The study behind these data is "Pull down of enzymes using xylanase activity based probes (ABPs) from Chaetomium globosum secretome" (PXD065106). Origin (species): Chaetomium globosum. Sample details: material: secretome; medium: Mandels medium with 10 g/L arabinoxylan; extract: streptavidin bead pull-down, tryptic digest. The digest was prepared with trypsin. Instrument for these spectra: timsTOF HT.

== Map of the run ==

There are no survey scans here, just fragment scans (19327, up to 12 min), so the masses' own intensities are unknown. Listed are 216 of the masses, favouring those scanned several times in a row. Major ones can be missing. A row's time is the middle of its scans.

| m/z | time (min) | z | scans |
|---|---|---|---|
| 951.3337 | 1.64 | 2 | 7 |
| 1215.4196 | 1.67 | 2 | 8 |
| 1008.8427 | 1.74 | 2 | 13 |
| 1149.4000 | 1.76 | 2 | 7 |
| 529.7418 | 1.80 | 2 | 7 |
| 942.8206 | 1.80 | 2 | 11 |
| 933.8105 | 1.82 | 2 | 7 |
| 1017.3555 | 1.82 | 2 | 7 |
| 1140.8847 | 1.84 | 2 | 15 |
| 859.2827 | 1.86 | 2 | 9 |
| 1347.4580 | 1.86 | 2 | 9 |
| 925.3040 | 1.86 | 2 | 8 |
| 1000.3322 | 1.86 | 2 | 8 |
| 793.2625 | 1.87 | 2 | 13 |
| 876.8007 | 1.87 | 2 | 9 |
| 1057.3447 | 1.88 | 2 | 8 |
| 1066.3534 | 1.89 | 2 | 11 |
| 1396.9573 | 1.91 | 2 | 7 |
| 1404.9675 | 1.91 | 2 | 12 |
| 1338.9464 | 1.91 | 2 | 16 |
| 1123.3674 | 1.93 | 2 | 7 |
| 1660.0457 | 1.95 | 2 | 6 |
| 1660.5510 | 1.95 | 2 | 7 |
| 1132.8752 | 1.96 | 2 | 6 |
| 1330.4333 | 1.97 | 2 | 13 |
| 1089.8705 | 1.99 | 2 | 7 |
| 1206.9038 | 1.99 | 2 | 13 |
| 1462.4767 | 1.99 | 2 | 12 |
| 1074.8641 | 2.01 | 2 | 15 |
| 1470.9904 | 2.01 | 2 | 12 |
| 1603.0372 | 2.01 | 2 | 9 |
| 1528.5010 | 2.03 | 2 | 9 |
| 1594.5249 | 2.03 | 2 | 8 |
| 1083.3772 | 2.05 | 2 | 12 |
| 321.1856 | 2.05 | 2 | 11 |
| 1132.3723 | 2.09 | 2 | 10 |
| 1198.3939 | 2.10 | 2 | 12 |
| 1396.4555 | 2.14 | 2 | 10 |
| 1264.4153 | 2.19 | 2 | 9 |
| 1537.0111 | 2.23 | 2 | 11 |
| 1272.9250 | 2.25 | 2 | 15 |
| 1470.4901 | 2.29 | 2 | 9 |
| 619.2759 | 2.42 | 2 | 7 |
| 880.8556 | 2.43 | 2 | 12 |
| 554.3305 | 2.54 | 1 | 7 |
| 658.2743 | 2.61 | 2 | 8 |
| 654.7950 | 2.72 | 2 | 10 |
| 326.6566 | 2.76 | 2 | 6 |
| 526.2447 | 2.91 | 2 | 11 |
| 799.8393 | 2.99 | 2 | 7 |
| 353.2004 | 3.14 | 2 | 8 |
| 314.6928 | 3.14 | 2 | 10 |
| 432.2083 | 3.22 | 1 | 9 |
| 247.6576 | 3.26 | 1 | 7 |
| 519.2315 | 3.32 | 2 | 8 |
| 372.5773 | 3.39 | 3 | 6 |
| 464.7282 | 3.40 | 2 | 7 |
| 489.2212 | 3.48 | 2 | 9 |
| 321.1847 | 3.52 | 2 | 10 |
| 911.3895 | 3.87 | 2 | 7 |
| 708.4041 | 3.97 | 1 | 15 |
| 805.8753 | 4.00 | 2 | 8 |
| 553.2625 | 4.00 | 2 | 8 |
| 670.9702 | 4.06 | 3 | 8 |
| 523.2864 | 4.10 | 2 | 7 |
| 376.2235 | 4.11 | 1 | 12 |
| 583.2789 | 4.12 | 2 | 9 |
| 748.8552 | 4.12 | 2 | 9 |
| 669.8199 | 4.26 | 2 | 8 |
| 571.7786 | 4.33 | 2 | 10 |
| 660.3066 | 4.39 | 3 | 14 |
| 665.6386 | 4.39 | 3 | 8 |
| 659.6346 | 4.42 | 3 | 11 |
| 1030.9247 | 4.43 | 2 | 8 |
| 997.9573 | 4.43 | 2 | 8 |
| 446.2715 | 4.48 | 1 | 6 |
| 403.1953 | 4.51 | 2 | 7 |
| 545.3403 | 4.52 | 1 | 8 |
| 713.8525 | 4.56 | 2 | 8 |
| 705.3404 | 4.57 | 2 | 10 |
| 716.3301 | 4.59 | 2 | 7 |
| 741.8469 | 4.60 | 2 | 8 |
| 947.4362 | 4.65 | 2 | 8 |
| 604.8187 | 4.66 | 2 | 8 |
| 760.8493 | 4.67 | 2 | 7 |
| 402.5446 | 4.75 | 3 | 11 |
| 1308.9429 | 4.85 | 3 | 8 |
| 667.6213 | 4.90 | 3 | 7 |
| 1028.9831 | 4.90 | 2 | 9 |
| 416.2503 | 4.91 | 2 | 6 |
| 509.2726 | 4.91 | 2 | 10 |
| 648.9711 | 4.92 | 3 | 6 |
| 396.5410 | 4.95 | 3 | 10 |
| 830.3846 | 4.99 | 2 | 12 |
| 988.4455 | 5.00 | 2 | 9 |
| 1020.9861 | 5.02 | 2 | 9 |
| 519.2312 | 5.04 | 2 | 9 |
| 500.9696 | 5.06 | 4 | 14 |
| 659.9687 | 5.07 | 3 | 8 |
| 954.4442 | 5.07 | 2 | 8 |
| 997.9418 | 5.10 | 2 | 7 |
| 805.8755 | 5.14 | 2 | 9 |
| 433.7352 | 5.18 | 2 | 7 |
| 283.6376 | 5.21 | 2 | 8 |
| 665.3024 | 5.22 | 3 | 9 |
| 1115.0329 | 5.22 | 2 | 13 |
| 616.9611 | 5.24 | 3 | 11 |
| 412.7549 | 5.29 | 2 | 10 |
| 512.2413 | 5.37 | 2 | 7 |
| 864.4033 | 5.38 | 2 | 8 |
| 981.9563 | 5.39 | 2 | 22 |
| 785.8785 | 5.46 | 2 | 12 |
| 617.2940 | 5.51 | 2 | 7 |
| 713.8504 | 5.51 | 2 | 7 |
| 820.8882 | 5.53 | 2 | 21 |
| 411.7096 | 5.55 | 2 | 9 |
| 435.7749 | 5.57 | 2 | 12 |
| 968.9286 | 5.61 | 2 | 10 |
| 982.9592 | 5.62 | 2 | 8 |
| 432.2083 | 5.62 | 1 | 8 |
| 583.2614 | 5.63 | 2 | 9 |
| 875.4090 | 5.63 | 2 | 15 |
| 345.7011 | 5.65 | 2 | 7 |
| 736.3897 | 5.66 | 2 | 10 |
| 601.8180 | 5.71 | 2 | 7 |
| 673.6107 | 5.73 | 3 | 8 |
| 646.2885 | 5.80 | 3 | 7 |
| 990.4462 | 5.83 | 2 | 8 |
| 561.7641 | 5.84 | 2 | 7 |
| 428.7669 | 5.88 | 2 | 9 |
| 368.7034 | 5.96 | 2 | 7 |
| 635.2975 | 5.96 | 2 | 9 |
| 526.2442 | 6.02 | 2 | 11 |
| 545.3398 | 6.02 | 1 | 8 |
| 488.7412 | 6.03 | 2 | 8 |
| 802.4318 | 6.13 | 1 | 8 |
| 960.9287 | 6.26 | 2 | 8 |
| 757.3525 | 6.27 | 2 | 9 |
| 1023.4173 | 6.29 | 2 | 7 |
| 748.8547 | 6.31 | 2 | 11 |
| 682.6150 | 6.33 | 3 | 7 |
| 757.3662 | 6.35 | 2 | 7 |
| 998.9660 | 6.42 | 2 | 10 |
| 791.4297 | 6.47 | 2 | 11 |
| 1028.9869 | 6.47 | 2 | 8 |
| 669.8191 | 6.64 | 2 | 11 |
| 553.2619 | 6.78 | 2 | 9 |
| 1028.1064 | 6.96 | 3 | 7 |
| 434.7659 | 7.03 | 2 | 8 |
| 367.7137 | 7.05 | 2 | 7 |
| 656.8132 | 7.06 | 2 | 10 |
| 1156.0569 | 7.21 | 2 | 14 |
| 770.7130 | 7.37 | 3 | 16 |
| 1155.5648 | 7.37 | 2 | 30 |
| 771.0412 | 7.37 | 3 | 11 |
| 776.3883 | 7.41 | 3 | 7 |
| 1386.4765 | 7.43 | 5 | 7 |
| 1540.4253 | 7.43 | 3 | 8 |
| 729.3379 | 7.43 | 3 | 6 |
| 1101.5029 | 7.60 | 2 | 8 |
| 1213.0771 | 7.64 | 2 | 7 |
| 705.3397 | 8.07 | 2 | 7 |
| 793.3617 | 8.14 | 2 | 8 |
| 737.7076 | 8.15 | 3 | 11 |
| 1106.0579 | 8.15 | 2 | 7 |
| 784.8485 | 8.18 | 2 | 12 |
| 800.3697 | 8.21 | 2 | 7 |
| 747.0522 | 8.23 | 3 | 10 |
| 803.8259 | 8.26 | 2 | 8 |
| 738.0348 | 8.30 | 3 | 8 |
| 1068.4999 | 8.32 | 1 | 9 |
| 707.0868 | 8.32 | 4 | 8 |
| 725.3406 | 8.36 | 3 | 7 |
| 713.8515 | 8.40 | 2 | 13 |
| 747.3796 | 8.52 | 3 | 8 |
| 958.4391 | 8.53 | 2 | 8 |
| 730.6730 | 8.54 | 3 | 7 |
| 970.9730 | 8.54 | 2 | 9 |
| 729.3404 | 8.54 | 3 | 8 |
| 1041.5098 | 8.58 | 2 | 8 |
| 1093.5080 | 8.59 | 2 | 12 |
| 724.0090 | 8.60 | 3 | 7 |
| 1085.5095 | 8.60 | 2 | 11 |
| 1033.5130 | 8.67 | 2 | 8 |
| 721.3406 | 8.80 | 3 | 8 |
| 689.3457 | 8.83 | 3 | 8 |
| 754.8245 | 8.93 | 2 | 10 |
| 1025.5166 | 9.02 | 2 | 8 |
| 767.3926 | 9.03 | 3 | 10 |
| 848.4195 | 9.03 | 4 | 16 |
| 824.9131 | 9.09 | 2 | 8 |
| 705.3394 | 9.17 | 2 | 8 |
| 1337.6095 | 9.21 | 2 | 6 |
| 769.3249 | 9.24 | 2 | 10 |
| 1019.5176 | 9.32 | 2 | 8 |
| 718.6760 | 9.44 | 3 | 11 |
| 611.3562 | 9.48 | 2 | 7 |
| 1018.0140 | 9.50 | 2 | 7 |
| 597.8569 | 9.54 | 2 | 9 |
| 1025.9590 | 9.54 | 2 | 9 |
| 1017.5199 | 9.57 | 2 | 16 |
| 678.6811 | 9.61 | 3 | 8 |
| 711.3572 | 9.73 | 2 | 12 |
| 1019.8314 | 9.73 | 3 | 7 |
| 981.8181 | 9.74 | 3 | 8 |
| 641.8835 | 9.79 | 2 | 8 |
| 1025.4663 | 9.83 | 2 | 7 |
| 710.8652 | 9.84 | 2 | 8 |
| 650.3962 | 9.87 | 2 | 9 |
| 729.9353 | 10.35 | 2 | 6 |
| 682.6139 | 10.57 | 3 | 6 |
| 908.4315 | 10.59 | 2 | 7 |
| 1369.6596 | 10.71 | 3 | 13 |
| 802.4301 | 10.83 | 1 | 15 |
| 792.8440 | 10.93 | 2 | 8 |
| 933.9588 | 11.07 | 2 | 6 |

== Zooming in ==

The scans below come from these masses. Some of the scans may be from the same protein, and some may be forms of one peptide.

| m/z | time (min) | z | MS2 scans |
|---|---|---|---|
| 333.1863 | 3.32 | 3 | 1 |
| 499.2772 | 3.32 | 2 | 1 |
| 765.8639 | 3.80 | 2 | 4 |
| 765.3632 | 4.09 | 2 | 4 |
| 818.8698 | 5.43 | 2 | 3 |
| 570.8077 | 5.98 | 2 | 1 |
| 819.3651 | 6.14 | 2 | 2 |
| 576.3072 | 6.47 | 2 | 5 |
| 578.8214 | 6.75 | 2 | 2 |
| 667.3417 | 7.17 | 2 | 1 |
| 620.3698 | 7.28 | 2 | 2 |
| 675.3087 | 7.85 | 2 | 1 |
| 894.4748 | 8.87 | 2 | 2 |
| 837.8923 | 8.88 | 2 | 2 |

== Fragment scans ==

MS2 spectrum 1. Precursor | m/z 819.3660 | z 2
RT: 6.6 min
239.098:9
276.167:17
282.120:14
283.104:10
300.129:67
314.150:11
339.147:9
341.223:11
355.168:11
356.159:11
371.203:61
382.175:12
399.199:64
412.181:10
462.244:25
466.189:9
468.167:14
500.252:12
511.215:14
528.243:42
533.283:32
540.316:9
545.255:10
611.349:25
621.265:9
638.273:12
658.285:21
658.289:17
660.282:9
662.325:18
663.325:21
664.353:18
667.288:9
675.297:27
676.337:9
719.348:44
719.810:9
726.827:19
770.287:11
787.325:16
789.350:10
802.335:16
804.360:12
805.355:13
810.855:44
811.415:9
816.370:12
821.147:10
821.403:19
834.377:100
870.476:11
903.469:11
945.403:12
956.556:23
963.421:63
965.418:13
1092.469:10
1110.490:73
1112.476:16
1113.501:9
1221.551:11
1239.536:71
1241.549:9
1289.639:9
Peptide call: ANNVEFEN(deam)GEAWTR
Confidence in the match: almost certain, 99%
Protein: Alpha-L-arabinofuranosidase (CHGG_03608, Q2H846)
Assignments: {"276.167": "y2", "462.244": "y3", "533.283": "y4", "662.325": "y5", "719.348": "y6", "834.377": "y7", "963.421": "y8", "1110.490": "y9", "1239.536": "y10", "726.827": "y12(2+)", "300.129": "b3", "399.199": "b4", "528.243": "b5", "804.360": "b7", "816.370": "y7-H2O", "945.403": "y8-H2O", "1092.469": "y9-H2O", "282.120": "b3-H2O", "283.104": "b3-NH3", "382.175": "b4-NH3", "511.215": "b5-NH3", "658.285": "b6-NH3", "787.325": "b7-NH3", "371.203": "a4", "810.855": "p-NH3(2+)"}

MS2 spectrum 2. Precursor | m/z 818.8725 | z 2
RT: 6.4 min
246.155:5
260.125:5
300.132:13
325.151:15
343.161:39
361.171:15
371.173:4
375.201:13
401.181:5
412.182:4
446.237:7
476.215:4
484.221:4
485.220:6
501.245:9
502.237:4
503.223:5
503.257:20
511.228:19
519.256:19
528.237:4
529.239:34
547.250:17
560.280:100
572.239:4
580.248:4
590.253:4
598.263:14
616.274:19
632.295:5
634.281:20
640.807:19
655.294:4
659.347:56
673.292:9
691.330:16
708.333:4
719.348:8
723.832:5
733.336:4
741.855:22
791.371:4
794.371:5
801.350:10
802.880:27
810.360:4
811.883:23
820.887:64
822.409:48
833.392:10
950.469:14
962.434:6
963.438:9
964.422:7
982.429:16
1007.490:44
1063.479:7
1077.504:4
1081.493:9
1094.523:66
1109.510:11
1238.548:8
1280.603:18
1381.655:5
Relative to scan 1, the neutral mass is about 0.99 Da lighter. The peaks in common include scan 1's b3, b5 and y6. Shifted by that mass: scan 1's y7 to 833.392, y8 to 962.434, y9 to 1109.510, y10 to 1238.548.
Peptide call: ANNVEFENGEAWTR
Confidence in the match: more likely than not, 80%
Close rivals: another sequence or form, less likely, 20%
Protein: Alpha-L-arabinofuranosidase (CHGG_03608, Q2H846), if the peptide is right
Assignments: {"719.348": "y6", "833.392": "y7", "962.434": "y8", "1109.510": "y9", "1238.548": "y10", "300.132": "b3", "528.237": "b5", "810.360": "p-NH3(2+)"}

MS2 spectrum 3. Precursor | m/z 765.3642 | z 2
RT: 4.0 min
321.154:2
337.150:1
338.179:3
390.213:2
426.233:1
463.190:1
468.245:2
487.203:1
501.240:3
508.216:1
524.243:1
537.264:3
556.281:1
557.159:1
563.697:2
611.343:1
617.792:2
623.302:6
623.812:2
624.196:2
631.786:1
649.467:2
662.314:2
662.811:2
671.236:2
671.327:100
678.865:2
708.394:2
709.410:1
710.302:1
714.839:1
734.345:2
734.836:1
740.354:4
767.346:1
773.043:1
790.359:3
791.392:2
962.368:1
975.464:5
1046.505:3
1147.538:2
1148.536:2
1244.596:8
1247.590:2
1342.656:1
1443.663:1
Peptide call: TSPPTAGQTSTYYR
Confidence in the match: almost certain, 99%
Protein: DUF7907 domain-containing protein (CHGG_06100, Q2H5G5)
Assignments: {"338.179": "y2", "501.240": "y3", "790.359": "y6", "975.464": "y8", "1046.505": "y9", "1147.538": "y10", "1244.596": "y11", "671.327": "y12(2+)", "714.839": "y13(2+)", "740.354": "b8", "321.154": "y2-NH3", "662.314": "y12-H2O(2+)", "662.811": "y12-NH3(2+)", "537.264": "b6-H2O", "1148.536": "y10+i"}

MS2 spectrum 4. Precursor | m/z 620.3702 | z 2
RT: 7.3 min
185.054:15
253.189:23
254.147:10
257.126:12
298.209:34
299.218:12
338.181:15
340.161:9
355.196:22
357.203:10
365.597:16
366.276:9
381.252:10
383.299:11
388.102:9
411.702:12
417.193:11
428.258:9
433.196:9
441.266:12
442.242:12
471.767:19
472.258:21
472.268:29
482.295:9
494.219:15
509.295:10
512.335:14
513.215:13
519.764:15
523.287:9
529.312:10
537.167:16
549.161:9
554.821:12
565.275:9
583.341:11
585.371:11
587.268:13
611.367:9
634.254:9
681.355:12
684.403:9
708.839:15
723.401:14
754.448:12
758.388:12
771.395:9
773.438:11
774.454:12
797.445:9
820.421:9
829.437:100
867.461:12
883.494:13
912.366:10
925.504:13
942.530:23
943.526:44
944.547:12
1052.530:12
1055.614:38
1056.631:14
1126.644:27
Peptide call: LALLTQQVEPK
Confidence in the match: almost certain, 99%
Protein: Alpha-L-arabinofuranosidase (CHGG_03608, Q2H846)
Assignments: {"472.268": "y4", "829.437": "y7", "942.530": "y8", "471.767": "y8(2+)", "1055.614": "y9", "1126.644": "y10", "298.209": "b3", "512.335": "b5", "355.196": "y3-H2O", "925.504": "y8-NH3", "554.821": "y10-H2O(2+)", "611.367": "p-H2O(2+)"}

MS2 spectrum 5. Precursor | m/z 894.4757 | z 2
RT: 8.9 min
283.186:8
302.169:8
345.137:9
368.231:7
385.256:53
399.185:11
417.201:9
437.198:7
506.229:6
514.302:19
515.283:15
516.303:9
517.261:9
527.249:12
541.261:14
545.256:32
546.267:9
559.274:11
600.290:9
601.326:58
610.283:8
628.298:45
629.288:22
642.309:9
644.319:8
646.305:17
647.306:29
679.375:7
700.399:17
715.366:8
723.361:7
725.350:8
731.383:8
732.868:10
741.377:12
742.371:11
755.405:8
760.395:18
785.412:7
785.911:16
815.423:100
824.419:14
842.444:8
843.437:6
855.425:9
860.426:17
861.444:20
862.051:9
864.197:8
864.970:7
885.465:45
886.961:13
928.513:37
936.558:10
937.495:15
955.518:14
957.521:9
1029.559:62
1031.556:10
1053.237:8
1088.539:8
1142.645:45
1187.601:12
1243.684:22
Peptide call: SLTDQTLTIDVSEPLR
Confidence in the match: almost certain, 99%
Protein: Alpha-L-arabinofuranosidase (CHGG_03608, Q2H846)
Assignments: {"385.256": "y3", "514.302": "y4", "601.326": "y5", "700.399": "y6", "815.423": "y7", "928.513": "y8", "1029.559": "y9", "515.283": "y9(2+)", "1142.645": "y10", "1243.684": "y11", "302.169": "b3", "417.201": "b4", "545.256": "b5", "646.305": "b6", "860.426": "b8", "1088.539": "b10", "1187.601": "b11", "368.231": "y3-NH3", "785.412": "y14-H2O(2+)", "785.911": "y14-NH3(2+)", "842.444": "y15-NH3(2+)", "399.185": "b4-H2O", "527.249": "b5-H2O", "628.298": "b6-H2O", "629.288": "b6-NH3", "741.377": "b7-H2O", "742.371": "b7-NH3", "955.518": "b9-H2O", "517.261": "a5", "885.465": "p-H2O(2+)"}

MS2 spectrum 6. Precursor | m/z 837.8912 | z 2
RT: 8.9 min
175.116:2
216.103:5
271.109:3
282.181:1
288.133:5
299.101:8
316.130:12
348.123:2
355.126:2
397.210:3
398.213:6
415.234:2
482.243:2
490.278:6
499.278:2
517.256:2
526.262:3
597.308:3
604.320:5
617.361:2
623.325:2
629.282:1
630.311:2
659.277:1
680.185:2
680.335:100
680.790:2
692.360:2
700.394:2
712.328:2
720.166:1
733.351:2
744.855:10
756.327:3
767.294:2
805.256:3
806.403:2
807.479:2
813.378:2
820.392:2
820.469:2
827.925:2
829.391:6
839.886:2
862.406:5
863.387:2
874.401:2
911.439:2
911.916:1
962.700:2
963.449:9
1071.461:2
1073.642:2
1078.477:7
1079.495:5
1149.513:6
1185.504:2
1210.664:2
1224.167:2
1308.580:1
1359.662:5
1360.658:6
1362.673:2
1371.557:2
Peptide call: WEPLADTEENPFAR
Confidence in the match: almost certain, 99%
Protein: Alpha-L-arabinofuranosidase (CHGG_03608, Q2H846)
Assignments: {"175.116": "y1", "490.278": "y4", "604.320": "y5", "733.351": "y6", "862.406": "y7", "963.449": "y8", "1078.477": "y9", "1149.513": "y10", "1359.662": "y12", "680.335": "y12(2+)", "744.855": "y13(2+)", "316.130": "b2", "526.262": "b4", "597.308": "b5", "712.328": "b6", "813.378": "b7", "1071.461": "b9", "1185.504": "b10", "288.133": "a2", "829.391": "p-NH3(2+)", "282.181": "internal PLA", "397.210": "internal PLAD", "1360.658": "y12+i"}

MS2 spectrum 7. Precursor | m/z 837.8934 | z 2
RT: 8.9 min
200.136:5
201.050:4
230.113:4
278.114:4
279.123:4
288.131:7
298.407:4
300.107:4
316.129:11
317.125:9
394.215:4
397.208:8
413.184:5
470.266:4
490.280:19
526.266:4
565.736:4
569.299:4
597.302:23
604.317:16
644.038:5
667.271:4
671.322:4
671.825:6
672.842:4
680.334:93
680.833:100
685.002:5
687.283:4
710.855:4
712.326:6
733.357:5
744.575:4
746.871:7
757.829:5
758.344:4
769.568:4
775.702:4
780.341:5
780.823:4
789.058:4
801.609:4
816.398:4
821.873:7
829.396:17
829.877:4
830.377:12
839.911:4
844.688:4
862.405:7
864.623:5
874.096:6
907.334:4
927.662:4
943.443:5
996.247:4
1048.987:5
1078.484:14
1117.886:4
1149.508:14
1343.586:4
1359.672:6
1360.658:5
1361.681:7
The same precursor as scan 6 and at about the same time. Recurring here: scan 6's y4, y5, y6, y7, y9, y10, y12 and y12(2+).
Peptide call: WEPLADTEENPFAR
Confidence in the match: almost certain, 99%
Protein: Alpha-L-arabinofuranosidase (CHGG_03608, Q2H846)
Assignments: {"490.280": "y4", "604.317": "y5", "733.357": "y6", "862.405": "y7", "1078.484": "y9", "1149.508": "y10", "1359.672": "y12", "680.334": "y12(2+)", "316.129": "b2", "413.184": "b3", "526.266": "b4", "597.302": "b5", "712.326": "b6", "671.322": "y12-H2O(2+)", "671.825": "y12-NH3(2+)", "288.131": "a2", "397.208": "internal PLAD", "680.833": "y12(2+)+i"}

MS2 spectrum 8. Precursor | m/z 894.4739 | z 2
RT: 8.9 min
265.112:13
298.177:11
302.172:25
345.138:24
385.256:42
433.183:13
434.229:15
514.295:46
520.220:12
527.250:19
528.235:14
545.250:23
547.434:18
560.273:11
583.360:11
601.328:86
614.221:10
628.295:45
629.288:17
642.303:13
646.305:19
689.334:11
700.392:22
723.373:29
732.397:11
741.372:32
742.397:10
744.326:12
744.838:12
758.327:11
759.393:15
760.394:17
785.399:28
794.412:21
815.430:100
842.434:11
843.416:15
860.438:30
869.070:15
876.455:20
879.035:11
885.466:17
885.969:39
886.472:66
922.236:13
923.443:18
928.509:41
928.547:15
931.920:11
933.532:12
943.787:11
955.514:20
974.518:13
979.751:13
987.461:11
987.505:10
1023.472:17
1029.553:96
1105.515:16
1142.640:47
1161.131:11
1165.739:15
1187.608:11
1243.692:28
Same precursor as scan 5 and at about the same time. The peaks in common include that scan's y4, y5, y6, y7, y8, y9, y10 and y11.
Peptide call: SLTDQTLTIDVSEPLR
Confidence in the match: almost certain, 99%
Protein: Alpha-L-arabinofuranosidase (CHGG_03608, Q2H846)
Assignments: {"385.256": "y3", "514.295": "y4", "601.328": "y5", "700.392": "y6", "815.430": "y7", "928.509": "y8", "1029.553": "y9", "1142.640": "y10", "1243.692": "y11", "794.412": "y14(2+)", "302.172": "b3", "545.250": "b5", "646.305": "b6", "759.393": "b7", "860.438": "b8", "1187.608": "b11", "785.399": "y14-H2O(2+)", "527.250": "b5-H2O", "528.235": "b5-NH3", "628.295": "b6-H2O", "629.288": "b6-NH3", "741.372": "b7-H2O", "842.434": "b8-H2O", "843.416": "b8-NH3", "955.514": "b9-H2O", "885.466": "p-H2O(2+)", "885.969": "p-NH3(2+)", "345.138": "internal TDQ", "886.472": "p-NH3(2+)+i"}

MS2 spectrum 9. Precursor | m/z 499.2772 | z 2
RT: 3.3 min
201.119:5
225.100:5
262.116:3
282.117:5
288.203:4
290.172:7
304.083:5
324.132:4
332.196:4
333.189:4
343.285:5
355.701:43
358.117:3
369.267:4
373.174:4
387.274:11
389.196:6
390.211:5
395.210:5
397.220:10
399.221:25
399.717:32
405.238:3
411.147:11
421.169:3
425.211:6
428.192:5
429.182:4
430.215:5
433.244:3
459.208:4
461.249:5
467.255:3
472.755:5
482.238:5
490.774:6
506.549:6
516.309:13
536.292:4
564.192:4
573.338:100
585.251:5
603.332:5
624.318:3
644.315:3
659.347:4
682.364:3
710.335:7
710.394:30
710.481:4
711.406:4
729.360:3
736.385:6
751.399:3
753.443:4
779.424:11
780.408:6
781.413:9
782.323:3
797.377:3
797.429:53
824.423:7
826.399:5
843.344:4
Peptide call: SISHGEVIR
Confidence in the match: almost certain, 99%
Protein: Alpha-L-arabinofuranosidase (CHGG_03608, Q2H846)
Assignments: {"288.203": "y2", "387.274": "y3", "516.309": "y4", "573.338": "y5", "710.394": "y6", "355.701": "y6(2+)", "797.429": "y7", "399.221": "y7(2+)", "425.211": "b4", "482.238": "b5", "710.335": "b7", "779.424": "y7-H2O", "780.408": "y7-NH3", "390.211": "y7-H2O(2+)", "397.220": "a4", "225.100": "internal SH", "324.132": "internal HGE"}

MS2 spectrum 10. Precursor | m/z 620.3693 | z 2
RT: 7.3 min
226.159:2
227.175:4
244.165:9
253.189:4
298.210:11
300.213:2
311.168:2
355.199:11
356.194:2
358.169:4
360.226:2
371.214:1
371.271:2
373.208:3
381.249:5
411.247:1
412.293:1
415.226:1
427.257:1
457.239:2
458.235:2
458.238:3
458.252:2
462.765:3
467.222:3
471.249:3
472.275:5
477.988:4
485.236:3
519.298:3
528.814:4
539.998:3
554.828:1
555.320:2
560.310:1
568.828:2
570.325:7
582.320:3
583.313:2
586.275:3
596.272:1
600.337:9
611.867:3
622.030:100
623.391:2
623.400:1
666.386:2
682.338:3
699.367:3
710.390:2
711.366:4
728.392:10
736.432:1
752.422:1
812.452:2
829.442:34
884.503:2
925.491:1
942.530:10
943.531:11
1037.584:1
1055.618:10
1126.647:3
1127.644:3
The same precursor as scan 4 and at about the same time. Shared peaks include scan 4's b3, y4, y7, y8, y9 and y10.
Peptide call: LALLTQQVEPK
Confidence in the match: almost certain, 99%
Protein: Alpha-L-arabinofuranosidase (CHGG_03608, Q2H846)
Assignments: {"244.165": "y2", "373.208": "y3", "472.275": "y4", "600.337": "y5", "728.392": "y6", "829.442": "y7", "415.226": "y7(2+)", "942.530": "y8", "1055.618": "y9", "1126.647": "y10", "298.210": "b3", "355.199": "y3-H2O", "582.320": "y5-H2O", "583.313": "y5-NH3", "710.390": "y6-H2O", "711.366": "y6-NH3", "356.194": "y6-NH3(2+)", "925.491": "y8-NH3", "462.765": "y8-H2O(2+)", "1037.584": "y9-H2O", "519.298": "y9-H2O(2+)", "554.828": "y10-H2O(2+)", "555.320": "y10-NH3(2+)", "611.867": "p-NH3(2+)", "227.175": "internal LL", "457.239": "internal TQQV", "485.236": "internal QQVE", "943.531": "y8+i", "1127.644": "y10+i"}

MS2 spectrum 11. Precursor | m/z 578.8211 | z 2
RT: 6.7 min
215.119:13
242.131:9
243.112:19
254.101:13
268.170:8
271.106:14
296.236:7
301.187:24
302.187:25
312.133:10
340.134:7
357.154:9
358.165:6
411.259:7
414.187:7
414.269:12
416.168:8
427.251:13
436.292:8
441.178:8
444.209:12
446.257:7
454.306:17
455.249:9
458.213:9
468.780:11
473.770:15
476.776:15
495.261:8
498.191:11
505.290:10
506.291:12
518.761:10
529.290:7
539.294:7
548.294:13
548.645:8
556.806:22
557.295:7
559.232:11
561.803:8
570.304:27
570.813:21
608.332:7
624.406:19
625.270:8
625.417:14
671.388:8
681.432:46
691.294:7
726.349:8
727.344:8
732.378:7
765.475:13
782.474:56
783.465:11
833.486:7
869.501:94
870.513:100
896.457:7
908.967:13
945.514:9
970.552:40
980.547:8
Peptide call: WTSTGPLIGPK
Confidence in the match: almost certain, 99%
Protein: Alpha-L-arabinofuranosidase (CHGG_03608, Q2H846)
Assignments: {"301.187": "y3", "414.269": "y4", "624.406": "y6", "681.432": "y7", "782.474": "y8", "869.501": "y9", "970.552": "y10", "476.776": "y10-H2O(2+)", "357.154": "b3-H2O", "570.304": "p-NH3(2+)"}

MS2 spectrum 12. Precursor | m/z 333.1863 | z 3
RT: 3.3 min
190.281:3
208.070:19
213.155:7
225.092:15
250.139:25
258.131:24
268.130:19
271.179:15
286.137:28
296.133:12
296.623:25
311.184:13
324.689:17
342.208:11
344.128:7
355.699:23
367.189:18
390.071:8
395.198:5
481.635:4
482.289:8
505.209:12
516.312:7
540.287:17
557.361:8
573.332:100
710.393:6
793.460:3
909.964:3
The same neutral mass as scan 9, at another charge and at about the same time. Shared peaks include scan 9's y4, y5, y6 and y6(2+).
Peptide call: SISHGEVIR
Confidence in the match: highly likely, 90%
Protein: Alpha-L-arabinofuranosidase (CHGG_03608, Q2H846)
Assignments: {"516.312": "y4", "573.332": "y5", "710.393": "y6", "355.699": "y6(2+)", "271.179": "y2-NH3"}

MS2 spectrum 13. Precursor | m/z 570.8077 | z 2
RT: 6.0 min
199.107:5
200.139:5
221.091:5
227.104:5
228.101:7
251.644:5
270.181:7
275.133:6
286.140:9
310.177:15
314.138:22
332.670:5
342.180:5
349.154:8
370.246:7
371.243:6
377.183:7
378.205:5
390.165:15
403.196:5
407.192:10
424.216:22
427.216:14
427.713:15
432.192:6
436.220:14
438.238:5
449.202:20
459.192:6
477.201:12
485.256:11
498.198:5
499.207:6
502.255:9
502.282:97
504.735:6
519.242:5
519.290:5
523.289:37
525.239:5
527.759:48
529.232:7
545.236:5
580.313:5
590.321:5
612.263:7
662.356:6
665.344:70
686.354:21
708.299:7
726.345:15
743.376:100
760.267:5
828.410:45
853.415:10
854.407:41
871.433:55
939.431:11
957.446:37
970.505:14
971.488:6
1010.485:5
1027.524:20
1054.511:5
Peptide call: LGVQGYVNYK
Confidence in the match: almost certain, 99%
Protein: DUF7907 domain-containing protein (CHGG_06100, Q2H5G5)
Assignments: {"310.177": "y2", "424.216": "y3", "523.289": "y4", "686.354": "y5", "743.376": "y6", "871.433": "y7", "436.220": "y7(2+)", "970.505": "y8", "1027.524": "y9", "270.181": "b3", "407.192": "y3-NH3", "726.345": "y6-NH3", "854.407": "y7-NH3", "438.238": "b5-NH3", "342.180": "internal GVQG", "349.154": "internal QGY", "377.183": "internal YVN"}

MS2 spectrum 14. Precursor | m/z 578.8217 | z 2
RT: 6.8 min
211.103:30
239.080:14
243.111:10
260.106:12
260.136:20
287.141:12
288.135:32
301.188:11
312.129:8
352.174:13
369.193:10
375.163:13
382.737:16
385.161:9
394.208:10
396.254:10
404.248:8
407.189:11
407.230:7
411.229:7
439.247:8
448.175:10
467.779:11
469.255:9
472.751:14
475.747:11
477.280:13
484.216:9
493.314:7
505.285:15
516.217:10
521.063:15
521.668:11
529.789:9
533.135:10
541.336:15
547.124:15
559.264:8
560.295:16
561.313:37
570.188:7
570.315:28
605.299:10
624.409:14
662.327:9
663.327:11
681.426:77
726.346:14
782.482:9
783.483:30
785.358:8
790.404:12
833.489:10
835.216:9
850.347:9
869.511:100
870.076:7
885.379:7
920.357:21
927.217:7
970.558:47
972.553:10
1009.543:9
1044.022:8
Same precursor as scan 11 and at about the same time. Shared peaks include scan 11's y3, y6, y7, y8, y9 and y10.
Peptide call: WTSTGPLIGPK
Confidence in the match: almost certain, 99%
Protein: Alpha-L-arabinofuranosidase (CHGG_03608, Q2H846)
Assignments: {"301.188": "y3", "624.409": "y6", "681.426": "y7", "782.482": "y8", "869.511": "y9", "970.558": "y10", "288.135": "b2", "375.163": "b3", "382.737": "y8-H2O(2+)", "260.136": "a2", "570.315": "p-NH3(2+)"}

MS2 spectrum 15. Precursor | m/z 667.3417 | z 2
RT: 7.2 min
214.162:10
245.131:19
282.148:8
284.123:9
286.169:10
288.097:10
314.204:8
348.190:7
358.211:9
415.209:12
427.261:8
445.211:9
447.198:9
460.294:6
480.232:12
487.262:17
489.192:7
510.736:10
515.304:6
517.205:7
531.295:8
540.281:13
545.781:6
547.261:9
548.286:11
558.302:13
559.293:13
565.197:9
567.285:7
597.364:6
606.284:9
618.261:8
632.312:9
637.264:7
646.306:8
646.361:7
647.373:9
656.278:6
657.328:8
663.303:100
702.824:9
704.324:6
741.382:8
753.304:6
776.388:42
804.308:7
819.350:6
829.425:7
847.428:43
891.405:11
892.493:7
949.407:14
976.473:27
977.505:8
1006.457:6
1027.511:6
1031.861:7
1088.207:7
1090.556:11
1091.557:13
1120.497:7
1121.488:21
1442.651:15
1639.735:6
Peptide call: MLIEAIGTDSQR
Confidence in the match: almost certain, 99%
Protein: Alpha-L-arabinofuranosidase (CHGG_03608, Q2H846)
Assignments: {"606.284": "y5", "663.303": "y6", "776.388": "y7", "847.428": "y8", "976.473": "y9", "245.131": "b2", "358.211": "b3", "487.262": "b4", "558.302": "b5", "829.425": "y8-H2O", "415.209": "y8-H2O(2+)", "480.232": "y9-NH3(2+)", "540.281": "b5-H2O"}

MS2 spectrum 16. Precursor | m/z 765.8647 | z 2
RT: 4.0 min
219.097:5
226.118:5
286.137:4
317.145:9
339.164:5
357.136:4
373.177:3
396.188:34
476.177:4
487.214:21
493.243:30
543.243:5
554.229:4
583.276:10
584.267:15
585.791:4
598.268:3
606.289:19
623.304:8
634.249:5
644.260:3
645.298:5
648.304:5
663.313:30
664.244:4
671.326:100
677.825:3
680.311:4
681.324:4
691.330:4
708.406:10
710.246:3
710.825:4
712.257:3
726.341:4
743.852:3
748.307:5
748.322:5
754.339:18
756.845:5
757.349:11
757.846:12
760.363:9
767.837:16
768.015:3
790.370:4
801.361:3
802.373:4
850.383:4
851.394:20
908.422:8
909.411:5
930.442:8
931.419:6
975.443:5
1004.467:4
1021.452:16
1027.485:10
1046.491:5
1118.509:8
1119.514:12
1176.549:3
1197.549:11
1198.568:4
Peptide call: TSPPTAGQTSTYYR picked at isotope +1
Confidence in the match: about even, 60%
Close rivals: another sequence or form, about even, 40%
Protein: DUF7907 domain-containing protein (CHGG_06100, Q2H5G5), if the peptide is right
Assignments: {"790.370": "y6", "975.443": "y8", "1046.491": "y9", "671.326": "y12(2+)", "286.137": "b3", "756.845": "p-NH3(2+)", "757.349": "p-NH3(2+)+i", "757.846": "p-NH3(2+)+2i"}

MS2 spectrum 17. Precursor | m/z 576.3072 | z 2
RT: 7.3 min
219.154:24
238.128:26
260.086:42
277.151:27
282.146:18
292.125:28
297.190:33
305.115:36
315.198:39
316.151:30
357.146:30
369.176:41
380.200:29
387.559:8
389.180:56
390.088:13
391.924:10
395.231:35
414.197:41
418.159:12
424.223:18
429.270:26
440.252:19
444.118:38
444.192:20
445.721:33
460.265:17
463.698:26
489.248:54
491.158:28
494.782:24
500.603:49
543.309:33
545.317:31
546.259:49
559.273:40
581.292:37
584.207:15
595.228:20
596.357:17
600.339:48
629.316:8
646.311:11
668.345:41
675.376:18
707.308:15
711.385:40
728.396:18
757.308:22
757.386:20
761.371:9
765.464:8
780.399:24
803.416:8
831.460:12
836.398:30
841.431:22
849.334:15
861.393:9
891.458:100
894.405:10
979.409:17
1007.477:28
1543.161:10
Peptide call: FLYQGLDPAK
Confidence in the match: highly likely, 90%
Protein: Alpha-L-arabinofuranosidase (CHGG_03608, Q2H846)
Assignments: {"315.198": "y3", "543.309": "y5", "600.339": "y6", "728.396": "y7", "891.458": "y8", "424.223": "b3", "297.190": "y3-H2O"}

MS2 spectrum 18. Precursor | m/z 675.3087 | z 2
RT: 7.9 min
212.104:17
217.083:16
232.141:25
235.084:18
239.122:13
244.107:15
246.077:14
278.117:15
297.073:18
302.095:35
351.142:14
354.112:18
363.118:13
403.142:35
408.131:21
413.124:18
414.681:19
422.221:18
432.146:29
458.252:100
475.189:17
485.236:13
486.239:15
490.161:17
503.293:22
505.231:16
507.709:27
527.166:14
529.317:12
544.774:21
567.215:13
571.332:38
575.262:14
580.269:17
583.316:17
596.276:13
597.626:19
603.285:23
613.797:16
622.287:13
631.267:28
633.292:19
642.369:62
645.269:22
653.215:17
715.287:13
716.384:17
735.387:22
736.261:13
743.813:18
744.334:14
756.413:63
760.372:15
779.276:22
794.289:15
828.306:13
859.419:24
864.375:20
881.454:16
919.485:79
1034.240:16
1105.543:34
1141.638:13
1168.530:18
Peptide call: DEGEYNALPWR
Confidence in the match: almost certain, 99%
Protein: Alpha-L-arabinofuranosidase (CHGG_03608, Q2H846)
Assignments: {"458.252": "y3", "571.332": "y4", "642.369": "y5", "756.413": "y6", "919.485": "y7", "1105.543": "y9", "302.095": "b3", "779.276": "b7", "413.124": "b4-H2O", "217.083": "a2"}

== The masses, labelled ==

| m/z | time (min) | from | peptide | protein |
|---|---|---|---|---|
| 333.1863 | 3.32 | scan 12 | SISHGEVIR | Alpha-L-arabinofuranosidase (Q2H846) |
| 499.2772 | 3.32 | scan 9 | SISHGEVIR | Alpha-L-arabinofuranosidase (Q2H846) |
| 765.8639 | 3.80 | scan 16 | TSPPTAGQTSTYYR picked at isotope +1 (uncertain) | DUF7907 domain-containing protein (Q2H5G5), if the peptide is right |
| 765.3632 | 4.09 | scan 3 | TSPPTAGQTSTYYR | DUF7907 domain-containing protein (Q2H5G5) |
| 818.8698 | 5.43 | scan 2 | ANNVEFENGEAWTR (uncertain) | Alpha-L-arabinofuranosidase (Q2H846), if the peptide is right |
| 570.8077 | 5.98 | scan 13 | LGVQGYVNYK | DUF7907 domain-containing protein (Q2H5G5) |
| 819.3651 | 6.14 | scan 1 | ANNVEFEN(deam)GEAWTR | Alpha-L-arabinofuranosidase (Q2H846) |
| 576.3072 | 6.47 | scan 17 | FLYQGLDPAK | Alpha-L-arabinofuranosidase (Q2H846) |
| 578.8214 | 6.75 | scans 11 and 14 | WTSTGPLIGPK | Alpha-L-arabinofuranosidase (Q2H846) |
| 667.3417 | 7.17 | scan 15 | MLIEAIGTDSQR | Alpha-L-arabinofuranosidase (Q2H846) |
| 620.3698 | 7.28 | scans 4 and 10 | LALLTQQVEPK | Alpha-L-arabinofuranosidase (Q2H846) |
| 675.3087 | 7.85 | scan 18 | DEGEYNALPWR | Alpha-L-arabinofuranosidase (Q2H846) |
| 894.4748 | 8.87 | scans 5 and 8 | SLTDQTLTIDVSEPLR | Alpha-L-arabinofuranosidase (Q2H846) |
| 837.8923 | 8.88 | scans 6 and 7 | WEPLADTEENPFAR | Alpha-L-arabinofuranosidase (Q2H846) |

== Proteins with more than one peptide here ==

- Scans 1, 4, 5, 6, 7, 8, 9, 10, 11, 12, 14, 15, 17 and 18: 9 peptides of Alpha-L-arabinofuranosidase (CHGG_03608, Q2H846). These scans cover residues 46-56, 252-263 and 277-361 of its 370 residues. Scan 2 may belong here too.
- Scans 3 and 13: 2 peptides of DUF7907 domain-containing protein (CHGG_06100, Q2H5G5). These scans cover residues 220-243 of its 284 residues. Scan 16 may belong here too.